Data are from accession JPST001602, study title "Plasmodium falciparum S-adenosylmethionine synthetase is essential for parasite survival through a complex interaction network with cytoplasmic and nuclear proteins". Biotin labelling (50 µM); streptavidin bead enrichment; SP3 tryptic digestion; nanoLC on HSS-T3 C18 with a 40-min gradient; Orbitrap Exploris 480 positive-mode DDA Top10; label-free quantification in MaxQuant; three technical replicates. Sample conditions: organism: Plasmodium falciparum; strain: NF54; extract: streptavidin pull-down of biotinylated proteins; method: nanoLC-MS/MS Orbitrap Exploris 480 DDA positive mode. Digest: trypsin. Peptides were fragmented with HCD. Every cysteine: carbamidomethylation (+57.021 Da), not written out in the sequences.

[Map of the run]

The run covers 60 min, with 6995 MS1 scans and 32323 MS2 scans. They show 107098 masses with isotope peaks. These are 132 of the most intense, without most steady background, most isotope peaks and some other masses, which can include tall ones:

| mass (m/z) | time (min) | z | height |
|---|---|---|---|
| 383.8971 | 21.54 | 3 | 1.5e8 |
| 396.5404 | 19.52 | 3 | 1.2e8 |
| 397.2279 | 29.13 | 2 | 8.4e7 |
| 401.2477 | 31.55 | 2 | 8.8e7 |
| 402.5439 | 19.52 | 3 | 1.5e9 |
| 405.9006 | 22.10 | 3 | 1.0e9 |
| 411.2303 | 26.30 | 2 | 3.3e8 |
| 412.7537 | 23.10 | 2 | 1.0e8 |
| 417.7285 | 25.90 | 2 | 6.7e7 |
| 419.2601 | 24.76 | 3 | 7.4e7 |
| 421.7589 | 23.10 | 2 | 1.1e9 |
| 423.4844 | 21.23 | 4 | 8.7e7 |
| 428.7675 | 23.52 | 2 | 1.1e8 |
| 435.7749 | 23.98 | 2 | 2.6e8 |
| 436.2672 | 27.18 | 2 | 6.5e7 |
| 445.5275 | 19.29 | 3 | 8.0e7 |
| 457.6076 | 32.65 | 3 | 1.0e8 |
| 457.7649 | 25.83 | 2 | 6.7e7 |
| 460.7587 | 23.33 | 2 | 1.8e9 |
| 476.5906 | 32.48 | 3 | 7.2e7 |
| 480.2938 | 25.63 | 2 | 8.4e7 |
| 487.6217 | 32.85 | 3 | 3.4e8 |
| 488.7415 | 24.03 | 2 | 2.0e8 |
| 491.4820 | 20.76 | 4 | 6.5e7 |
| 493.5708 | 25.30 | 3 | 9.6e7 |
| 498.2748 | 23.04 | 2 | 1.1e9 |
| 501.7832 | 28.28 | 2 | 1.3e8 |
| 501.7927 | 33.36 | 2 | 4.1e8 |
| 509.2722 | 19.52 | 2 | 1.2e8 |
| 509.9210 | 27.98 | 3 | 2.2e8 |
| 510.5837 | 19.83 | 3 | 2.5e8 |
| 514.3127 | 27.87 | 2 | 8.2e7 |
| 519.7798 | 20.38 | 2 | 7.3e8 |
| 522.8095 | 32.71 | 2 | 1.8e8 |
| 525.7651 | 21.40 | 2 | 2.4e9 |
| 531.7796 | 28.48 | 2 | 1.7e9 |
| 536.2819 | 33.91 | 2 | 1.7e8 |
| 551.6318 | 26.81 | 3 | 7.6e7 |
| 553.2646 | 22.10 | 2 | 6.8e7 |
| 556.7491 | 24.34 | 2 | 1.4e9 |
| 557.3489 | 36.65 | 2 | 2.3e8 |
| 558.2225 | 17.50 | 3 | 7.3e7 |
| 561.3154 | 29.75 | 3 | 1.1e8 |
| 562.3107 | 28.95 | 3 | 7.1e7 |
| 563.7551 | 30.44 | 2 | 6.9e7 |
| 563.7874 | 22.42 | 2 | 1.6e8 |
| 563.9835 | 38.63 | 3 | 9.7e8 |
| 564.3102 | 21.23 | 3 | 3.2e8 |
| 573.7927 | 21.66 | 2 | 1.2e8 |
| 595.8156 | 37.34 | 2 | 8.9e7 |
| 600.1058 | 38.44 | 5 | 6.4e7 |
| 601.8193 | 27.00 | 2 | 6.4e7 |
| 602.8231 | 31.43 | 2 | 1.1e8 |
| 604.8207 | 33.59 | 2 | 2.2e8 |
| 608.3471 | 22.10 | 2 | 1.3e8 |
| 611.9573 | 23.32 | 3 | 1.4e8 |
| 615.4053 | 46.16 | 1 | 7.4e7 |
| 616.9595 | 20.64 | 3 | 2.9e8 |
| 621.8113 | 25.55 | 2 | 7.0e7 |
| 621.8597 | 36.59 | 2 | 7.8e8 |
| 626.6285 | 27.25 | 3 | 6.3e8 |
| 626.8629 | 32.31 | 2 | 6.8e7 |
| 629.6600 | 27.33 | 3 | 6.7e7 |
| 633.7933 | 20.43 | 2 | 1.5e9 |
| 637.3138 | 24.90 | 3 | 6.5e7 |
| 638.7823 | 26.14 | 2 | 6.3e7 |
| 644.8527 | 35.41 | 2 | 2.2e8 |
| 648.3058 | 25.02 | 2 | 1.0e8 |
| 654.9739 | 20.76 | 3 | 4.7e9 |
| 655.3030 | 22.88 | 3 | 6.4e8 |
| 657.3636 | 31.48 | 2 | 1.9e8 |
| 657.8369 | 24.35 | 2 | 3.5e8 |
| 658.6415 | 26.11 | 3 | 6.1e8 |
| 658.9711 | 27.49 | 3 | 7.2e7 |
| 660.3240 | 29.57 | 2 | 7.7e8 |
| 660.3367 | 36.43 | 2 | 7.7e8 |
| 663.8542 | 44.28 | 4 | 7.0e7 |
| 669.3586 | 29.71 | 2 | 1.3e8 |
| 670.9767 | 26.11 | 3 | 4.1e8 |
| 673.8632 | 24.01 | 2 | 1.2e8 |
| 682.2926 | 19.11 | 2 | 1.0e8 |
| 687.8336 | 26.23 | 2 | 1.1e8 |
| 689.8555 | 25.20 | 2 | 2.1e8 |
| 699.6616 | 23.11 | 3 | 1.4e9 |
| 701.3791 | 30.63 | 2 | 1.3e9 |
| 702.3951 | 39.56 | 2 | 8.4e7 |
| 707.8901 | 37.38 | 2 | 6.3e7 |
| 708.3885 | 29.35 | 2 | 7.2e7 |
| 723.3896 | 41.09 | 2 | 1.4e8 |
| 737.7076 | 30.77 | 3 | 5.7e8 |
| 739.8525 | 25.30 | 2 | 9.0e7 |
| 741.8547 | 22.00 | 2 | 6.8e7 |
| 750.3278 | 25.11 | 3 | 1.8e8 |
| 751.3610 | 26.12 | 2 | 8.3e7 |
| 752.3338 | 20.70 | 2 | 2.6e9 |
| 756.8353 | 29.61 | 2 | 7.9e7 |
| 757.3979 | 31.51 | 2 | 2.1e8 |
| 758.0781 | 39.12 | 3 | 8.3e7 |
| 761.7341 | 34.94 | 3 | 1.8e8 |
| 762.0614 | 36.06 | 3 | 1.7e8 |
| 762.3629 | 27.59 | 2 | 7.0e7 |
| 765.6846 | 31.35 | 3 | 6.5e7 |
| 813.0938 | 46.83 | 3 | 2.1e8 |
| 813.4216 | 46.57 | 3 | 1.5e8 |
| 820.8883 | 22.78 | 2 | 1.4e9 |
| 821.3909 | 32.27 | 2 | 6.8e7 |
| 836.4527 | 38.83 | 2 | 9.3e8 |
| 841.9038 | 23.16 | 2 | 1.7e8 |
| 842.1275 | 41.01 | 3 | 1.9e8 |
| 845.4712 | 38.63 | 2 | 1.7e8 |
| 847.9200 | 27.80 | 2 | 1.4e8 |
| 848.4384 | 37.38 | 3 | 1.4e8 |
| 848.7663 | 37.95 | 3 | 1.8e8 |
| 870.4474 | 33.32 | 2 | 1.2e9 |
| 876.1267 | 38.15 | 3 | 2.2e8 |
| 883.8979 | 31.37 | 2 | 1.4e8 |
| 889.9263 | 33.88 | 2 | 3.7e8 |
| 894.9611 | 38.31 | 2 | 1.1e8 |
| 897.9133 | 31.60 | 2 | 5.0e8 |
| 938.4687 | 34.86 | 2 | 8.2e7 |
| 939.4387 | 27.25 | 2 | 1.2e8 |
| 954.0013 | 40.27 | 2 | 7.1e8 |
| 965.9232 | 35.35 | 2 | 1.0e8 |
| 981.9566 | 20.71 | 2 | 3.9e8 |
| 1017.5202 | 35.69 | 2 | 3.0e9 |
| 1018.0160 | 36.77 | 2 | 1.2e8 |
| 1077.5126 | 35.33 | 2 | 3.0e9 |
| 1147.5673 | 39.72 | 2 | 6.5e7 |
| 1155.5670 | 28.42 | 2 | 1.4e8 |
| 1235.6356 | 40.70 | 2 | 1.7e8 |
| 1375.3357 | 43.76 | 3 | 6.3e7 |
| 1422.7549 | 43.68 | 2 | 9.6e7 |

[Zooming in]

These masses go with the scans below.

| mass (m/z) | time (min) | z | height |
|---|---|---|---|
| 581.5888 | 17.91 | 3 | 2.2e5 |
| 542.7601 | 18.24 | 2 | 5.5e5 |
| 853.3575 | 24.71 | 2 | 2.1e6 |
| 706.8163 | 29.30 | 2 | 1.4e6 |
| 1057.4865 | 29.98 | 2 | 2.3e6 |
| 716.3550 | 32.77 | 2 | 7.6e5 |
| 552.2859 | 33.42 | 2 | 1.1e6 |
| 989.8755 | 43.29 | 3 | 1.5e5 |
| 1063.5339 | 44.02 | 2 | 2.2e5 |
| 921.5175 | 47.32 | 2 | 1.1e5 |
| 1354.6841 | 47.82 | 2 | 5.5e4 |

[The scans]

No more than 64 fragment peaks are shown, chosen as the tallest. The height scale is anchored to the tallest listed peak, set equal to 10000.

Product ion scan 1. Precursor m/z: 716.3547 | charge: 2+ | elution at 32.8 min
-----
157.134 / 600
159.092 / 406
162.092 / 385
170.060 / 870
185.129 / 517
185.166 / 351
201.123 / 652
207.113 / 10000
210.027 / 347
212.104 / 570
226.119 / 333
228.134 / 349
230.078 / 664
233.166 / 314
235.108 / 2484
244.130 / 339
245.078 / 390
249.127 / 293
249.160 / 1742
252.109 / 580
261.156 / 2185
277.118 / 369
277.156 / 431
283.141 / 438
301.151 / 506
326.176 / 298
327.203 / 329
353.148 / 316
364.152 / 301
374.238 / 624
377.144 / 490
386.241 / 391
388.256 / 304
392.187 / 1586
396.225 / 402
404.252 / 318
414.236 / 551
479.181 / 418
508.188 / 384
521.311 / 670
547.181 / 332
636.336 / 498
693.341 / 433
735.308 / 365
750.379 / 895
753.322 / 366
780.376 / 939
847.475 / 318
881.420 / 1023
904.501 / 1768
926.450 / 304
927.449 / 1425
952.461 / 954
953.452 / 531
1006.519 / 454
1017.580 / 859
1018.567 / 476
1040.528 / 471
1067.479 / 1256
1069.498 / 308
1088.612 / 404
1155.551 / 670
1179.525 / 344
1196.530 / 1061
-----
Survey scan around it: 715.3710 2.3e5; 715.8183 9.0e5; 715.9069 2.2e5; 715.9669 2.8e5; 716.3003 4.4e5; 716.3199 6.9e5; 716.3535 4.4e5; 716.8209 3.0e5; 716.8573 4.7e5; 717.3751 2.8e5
Identified fragments:
m/z 404.252: y4
m/z 693.341: y7 +SSD
m/z 780.376: y8 +S
m/z 927.449: y9 +F
m/z 1040.528: y10 +I
m/z 1155.551: y11 +D
m/z 277.156: b2 +LY
m/z 392.187: b3 +D
m/z 386.241: y4-H2O
m/z 249.160: a2
Best candidate: LYDIFSSSDSIGK
Estimated confidence: near certain
Runners-up: none found
Further peaks fit a co-eluting peptide: IAGTAIGGGTLMGLAK [z=2] - b2 185.129, y4 388.256, b5 414.236, y9 847.475, y10 904.501, y11 1017.580, y12 1088.612

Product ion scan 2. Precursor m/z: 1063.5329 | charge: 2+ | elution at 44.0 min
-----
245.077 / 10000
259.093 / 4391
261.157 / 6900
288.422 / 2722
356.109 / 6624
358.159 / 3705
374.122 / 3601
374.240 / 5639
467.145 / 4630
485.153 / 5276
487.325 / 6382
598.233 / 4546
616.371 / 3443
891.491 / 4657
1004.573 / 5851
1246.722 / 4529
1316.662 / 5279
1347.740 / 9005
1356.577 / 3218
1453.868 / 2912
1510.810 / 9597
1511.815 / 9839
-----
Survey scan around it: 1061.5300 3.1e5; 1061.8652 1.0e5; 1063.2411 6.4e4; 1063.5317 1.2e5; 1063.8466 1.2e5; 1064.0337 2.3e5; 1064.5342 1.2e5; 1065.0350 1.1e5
Identified fragments:
m/z 261.157: y2 +NK
m/z 374.240: y3 +L
m/z 487.325: y4 +I
m/z 616.371: y5 +E
m/z 891.491: y7 +QF
m/z 1004.573: y8 +I
m/z 1246.722: y10 +EL
m/z 1347.740: y11 +T
m/z 1510.810: y12 +Y
m/z 259.093: b2 +EE
m/z 374.122: b3 +D
m/z 356.109: b3-H2O
m/z 485.153: b4-H2O
m/z 598.233: b5-H2O
m/z 245.077: int(ED)
m/z 1511.815: y12 M+1
Best candidate: EEDELYTELIQFEILNK
Estimated confidence: near certain
Runners-up: none found

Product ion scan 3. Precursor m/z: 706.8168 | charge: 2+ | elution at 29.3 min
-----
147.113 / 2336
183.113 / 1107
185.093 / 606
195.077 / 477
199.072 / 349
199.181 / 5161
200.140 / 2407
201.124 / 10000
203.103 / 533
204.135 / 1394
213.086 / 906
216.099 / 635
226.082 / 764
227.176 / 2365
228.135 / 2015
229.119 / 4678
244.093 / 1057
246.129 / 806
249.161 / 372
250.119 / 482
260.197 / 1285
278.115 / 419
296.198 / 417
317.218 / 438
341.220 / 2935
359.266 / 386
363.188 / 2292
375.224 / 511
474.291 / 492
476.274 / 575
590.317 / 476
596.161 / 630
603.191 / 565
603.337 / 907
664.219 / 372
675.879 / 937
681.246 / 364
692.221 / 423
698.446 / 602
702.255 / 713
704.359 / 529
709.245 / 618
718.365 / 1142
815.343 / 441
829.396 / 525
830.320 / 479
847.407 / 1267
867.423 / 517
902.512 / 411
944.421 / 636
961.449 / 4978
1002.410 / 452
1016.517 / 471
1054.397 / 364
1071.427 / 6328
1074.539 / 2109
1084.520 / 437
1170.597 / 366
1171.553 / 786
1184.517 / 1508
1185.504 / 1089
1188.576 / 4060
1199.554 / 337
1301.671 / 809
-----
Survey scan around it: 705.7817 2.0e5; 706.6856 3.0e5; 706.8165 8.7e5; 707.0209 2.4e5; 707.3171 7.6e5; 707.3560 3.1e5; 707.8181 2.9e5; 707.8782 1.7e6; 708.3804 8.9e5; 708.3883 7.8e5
Identified fragments: none made
Best candidate: none found

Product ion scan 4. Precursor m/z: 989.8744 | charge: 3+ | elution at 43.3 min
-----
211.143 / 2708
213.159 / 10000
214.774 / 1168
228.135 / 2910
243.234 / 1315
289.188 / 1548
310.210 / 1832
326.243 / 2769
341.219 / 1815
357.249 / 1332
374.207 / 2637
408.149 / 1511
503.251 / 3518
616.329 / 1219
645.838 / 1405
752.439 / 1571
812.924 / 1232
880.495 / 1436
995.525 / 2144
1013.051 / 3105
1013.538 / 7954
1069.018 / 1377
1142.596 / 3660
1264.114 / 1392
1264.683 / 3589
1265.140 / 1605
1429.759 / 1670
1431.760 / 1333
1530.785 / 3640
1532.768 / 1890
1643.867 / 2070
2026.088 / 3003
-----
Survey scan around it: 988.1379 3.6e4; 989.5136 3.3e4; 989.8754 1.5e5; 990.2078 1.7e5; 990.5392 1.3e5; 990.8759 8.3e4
Identified fragments:
m/z 289.188: y3 +AAK
m/z 752.439: y7
m/z 880.495: y8 +Q
m/z 995.525: y9 +D
m/z 1142.596: y10 +F
m/z 1429.759: y13 +SSL
m/z 1530.785: y14 +T
m/z 1643.867: y15 +I
m/z 1013.051: y19(2+)
m/z 213.159: b2 +VL
m/z 326.243: b3 +L
m/z 211.143: int(PL)
m/z 228.135: int(LN)
m/z 341.219: int(LLN)
m/z 374.207: int(PLY)
m/z 503.251: int(PLYE)
Best candidate: VLLNPLYEPNGIITSSLFDQNVHLAAK as its M+1 isotope
Estimated confidence: toss-up
Runners-up: VLLNPLYEPN(deam)GIITSSLFDQNVHLAAK (toss-up)
Either deamidation, or the instrument picked a heavier isotope.

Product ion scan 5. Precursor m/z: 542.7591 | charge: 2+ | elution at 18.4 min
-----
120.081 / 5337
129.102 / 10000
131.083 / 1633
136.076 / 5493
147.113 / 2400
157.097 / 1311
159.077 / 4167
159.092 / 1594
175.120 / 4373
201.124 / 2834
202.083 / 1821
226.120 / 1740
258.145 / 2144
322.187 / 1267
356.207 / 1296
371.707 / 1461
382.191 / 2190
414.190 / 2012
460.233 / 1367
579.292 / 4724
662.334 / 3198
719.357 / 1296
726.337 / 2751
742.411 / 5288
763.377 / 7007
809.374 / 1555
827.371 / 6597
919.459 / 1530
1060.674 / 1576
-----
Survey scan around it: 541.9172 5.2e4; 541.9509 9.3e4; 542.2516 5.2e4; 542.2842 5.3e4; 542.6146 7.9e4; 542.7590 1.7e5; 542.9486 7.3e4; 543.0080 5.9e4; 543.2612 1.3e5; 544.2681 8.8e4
Identified fragments:
m/z 175.120: y1 +R
m/z 322.187: y2 +F
m/z 579.292: y4 +EQ
m/z 726.337: y5 +M(ox)
m/z 827.371: y6 +T
m/z 414.190: y6(2+)
m/z 159.077: b2 +TG
m/z 258.145: b3 +V
m/z 763.377: y6-CH4SO
m/z 809.374: y6-H2O
m/z 382.191: y6-CH4SO(2+)
m/z 919.459: y8-CH4SO
m/z 131.083: a2
m/z 129.102: int(GV-CO)
m/z 157.097: int(GV)
m/z 201.124: int(VT)
m/z 120.081: immonium F
Best candidate: TGVTM(ox)EQFR
Estimated confidence: near certain
Runners-up: none found

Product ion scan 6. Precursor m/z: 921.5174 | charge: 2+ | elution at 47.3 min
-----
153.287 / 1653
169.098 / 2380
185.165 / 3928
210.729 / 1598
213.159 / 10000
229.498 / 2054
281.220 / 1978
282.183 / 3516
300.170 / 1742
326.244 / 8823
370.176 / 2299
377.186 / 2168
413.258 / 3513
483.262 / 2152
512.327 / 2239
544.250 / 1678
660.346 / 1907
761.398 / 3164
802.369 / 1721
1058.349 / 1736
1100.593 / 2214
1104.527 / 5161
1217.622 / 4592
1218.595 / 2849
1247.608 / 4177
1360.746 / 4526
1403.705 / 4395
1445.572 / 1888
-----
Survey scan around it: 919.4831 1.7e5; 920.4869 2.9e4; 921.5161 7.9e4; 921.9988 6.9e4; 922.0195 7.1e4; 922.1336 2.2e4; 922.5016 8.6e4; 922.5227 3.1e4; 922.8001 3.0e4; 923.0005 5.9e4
Identified fragments:
m/z 660.346: y5
m/z 761.398: y6 +T
m/z 1104.527: y9 +EDV
m/z 1217.622: y10 +I
m/z 1403.705: y11 +W
m/z 213.159: b2 +IV
m/z 326.244: b3 +I
m/z 544.250: y9-NH3(2+)
m/z 185.165: a2
m/z 300.170: int(LW)
m/z 413.258: int(ILW)
m/z 512.327: int(VILW)
Best candidate: IVILWIEDVTNNVWK
Estimated confidence: near certain
Runners-up: none found

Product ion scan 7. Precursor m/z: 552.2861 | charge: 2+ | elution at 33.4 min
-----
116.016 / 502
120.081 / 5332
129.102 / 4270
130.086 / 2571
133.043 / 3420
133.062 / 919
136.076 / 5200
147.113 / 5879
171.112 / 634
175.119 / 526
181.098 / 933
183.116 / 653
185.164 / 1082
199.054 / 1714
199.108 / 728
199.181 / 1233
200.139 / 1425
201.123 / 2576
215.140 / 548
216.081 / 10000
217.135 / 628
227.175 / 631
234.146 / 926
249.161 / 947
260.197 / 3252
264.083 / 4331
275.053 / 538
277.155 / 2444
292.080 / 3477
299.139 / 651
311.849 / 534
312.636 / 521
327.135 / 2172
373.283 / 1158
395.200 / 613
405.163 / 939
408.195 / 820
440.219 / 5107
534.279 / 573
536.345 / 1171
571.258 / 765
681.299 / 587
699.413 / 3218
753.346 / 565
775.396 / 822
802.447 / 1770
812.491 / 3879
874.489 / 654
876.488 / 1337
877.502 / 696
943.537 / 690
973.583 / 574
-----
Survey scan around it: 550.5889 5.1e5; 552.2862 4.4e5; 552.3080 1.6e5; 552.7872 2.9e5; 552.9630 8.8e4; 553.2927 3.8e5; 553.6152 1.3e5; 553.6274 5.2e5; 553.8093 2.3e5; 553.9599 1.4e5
Identified fragments:
m/z 147.113: y1 +K
m/z 260.197: y2 +I
m/z 373.283: y3 +I
m/z 536.345: y4 +Y
m/z 699.413: y5 +Y
m/z 812.491: y6 +I
m/z 943.537: y7 +M
m/z 292.080: b2 +CM
m/z 405.163: b3 +I
m/z 129.102: y1-H2O
m/z 130.086: y1-NH3
m/z 133.043: a1
m/z 264.083: a2
m/z 199.181: int(II-CO)
m/z 227.175: int(II)
m/z 249.161: int(IY-CO)
m/z 277.155: int(IY)
m/z 299.139: int(YY-CO)
m/z 327.135: int(YY)
m/z 408.195: int(MIY)
m/z 440.219: int(IYY)
m/z 571.258: int(MIYY)
m/z 136.076: immonium Y
Best candidate: CMIYYIIK
Estimated confidence: near certain
Runners-up: none found

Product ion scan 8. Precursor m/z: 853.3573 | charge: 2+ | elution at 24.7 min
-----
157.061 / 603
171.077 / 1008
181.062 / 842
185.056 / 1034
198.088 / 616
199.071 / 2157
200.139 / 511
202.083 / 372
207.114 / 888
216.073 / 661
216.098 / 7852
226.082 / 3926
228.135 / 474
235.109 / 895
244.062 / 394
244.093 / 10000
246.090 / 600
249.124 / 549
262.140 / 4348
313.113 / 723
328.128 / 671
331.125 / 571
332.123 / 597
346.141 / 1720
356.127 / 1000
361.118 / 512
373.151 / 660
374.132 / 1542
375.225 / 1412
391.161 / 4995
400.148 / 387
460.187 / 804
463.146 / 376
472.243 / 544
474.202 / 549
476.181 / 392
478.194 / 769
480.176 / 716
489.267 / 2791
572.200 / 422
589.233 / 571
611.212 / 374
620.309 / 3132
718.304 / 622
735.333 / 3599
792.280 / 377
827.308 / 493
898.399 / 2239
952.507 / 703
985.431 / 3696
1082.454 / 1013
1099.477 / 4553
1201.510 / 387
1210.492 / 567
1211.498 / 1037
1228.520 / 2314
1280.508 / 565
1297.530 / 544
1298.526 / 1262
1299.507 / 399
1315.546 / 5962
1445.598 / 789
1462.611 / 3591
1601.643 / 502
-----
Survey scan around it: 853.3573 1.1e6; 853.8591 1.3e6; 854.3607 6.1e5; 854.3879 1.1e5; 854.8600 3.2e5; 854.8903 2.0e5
Identified fragments:
m/z 262.140: y2 +DK
m/z 375.225: y3 +I
m/z 489.267: y4 +N
m/z 620.309: y5 +M
m/z 735.333: y6 +D
m/z 898.399: y7 +Y
m/z 985.431: y8 +S
m/z 1099.477: y9 +N
m/z 1228.520: y10 +E
m/z 1315.546: y11 +S
m/z 1462.611: y12 +F
m/z 244.093: b2 +NE
m/z 391.161: b3 +F
m/z 478.194: b4 +S
m/z 472.243: y4-NH3
m/z 718.304: y6-NH3
m/z 1082.454: y9-NH3
m/z 1211.498: y10-NH3
m/z 1297.530: y11-H2O
m/z 1298.526: y11-NH3
m/z 1445.598: y12-NH3
m/z 226.082: b2-H2O
m/z 373.151: b3-H2O
m/z 374.132: b3-NH3
m/z 460.187: b4-H2O
m/z 216.098: a2
m/z 200.139: int(NI-CO)
m/z 202.083: int(NS)
m/z 207.114: int(FS-CO)
m/z 228.135: int(NI)
m/z 235.109: int(FS)
m/z 246.090: int(MN)
m/z 313.113: int(SEN-H2O)
m/z 331.125: int(SEN)
m/z 361.118: int(DMN)
m/z 474.202: int(DMNI)
m/z 480.176: int(NSYD)
Best candidate: NEFSENSYDMNIDK
Estimated confidence: near certain
Runners-up: none found

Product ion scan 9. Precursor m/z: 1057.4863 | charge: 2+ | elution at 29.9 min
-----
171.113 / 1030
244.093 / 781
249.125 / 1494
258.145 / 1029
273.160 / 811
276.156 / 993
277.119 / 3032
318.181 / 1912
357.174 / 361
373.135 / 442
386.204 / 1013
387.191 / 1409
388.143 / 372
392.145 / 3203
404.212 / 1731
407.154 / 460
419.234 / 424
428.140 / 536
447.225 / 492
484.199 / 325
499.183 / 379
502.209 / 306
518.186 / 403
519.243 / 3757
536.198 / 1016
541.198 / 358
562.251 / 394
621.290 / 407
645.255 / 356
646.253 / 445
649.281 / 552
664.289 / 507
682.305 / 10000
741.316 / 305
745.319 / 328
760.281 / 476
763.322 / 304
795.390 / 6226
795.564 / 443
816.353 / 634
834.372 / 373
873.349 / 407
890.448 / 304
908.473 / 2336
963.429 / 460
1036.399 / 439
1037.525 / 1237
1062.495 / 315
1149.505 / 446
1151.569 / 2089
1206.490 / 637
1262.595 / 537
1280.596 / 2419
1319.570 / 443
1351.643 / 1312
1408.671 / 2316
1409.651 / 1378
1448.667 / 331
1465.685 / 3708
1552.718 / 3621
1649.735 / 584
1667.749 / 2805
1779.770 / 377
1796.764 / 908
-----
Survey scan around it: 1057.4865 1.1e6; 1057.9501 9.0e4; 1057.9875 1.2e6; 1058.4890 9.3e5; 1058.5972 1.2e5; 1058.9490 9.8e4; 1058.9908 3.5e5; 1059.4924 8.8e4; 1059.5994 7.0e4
Identified fragments:
m/z 276.156: y2 +EK
m/z 404.212: y3 +Q
m/z 519.243: y4 +D
m/z 682.305: y5 +Y
m/z 795.390: y6 +I
m/z 908.473: y7 +I
m/z 1037.525: y8 +E
m/z 1151.569: y9 +N
m/z 1280.596: y10 +E
m/z 1351.643: y11 +A
m/z 1408.671: y12 +G
m/z 1465.685: y13 +G
m/z 1552.718: y14 +S
m/z 1667.749: y15 +D
m/z 1796.764: y16 +E
m/z 171.113: b2 +GI
m/z 318.181: b3 +F
m/z 447.225: b4 +E
m/z 562.251: b5 +D
m/z 649.281: b6 +S
m/z 763.322: b8 +GG
m/z 834.372: b9 +A
m/z 1206.490: b12 +ENE
m/z 1319.570: b13 +I
m/z 258.145: y2-H2O
m/z 386.204: y3-H2O
m/z 387.191: y3-NH3
m/z 502.209: y4-NH3
m/z 664.289: y5-H2O
m/z 1262.595: y10-H2O
m/z 1448.667: y13-NH3
m/z 1649.735: y15-H2O
m/z 1779.770: y16-NH3
m/z 963.429: y17-H2O(2+)
m/z 745.319: b8-H2O
m/z 816.353: b9-H2O
m/z 621.290: a6
m/z 244.093: int(EN)
m/z 249.125: int(FE-CO)
m/z 277.119: int(FE)
m/z 373.135: int(ENE)
m/z 392.145: int(FED)
m/z 407.154: int(YDQ)
m/z 536.198: int(YDQE)
Best candidate: GIFEDSGGAENEIIYDQEK
Estimated confidence: near certain
Runners-up: none found

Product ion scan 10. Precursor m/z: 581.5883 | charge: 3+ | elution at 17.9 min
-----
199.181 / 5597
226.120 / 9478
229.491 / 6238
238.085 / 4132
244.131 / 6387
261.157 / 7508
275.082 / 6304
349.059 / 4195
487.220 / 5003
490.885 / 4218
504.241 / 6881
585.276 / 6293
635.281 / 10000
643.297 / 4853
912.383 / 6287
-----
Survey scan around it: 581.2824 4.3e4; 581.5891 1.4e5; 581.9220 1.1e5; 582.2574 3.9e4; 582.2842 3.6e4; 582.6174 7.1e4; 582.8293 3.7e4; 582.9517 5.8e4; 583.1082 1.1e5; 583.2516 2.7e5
Identified fragments:
m/z 261.157: y2 +NK
m/z 504.241: y4 +EN
m/z 635.281: y5 +M
m/z 912.383: y7 +NY
m/z 585.276: y9(2+) +KE
m/z 275.082: b2 +NC
m/z 244.131: y2-NH3
m/z 487.220: y4-NH3
Best candidate: NCALDKENYMENNK
Estimated confidence: very likely
Runners-up: none found

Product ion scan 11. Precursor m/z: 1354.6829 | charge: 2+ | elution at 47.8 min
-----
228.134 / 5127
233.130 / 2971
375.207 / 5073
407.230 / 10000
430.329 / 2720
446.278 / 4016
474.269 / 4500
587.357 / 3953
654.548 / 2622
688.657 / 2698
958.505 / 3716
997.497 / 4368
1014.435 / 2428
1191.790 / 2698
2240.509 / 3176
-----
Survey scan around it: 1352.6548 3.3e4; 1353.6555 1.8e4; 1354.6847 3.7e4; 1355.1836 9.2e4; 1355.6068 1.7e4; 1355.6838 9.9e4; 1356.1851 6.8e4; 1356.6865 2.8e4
Identified fragments:
m/z 407.230: y3 +PYK
m/z 997.497: y8
m/z 228.134: b2 +IN
m/z 375.207: b3 +F
m/z 474.269: b4 +V
m/z 587.357: b5 +L
m/z 958.505: b8 +LEE
m/z 446.278: a4
Best candidate: INFVLLEENYFDTIEFNSIPYK
Estimated confidence: very likely
Runners-up: none found

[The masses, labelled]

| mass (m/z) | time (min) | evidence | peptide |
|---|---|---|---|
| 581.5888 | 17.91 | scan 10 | NCALDKENYMENNK |
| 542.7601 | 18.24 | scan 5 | TGVTM(ox)EQFR |
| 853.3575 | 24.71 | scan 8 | NEFSENSYDMNIDK |
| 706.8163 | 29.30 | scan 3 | unlabelled |
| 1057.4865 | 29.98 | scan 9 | GIFEDSGGAENEIIYDQEK |
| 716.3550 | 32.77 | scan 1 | LYDIFSSSDSIGK |
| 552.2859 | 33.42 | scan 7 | CMIYYIIK |
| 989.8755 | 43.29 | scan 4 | VLLNPLYEPNGIITSSLFDQNVHLAAK as its M+1 isotope (uncertain) |
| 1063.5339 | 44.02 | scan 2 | EEDELYTELIQFEILNK |
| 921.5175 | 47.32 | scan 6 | IVILWIEDVTNNVWK |
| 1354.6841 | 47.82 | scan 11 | INFVLLEENYFDTIEFNSIPYK |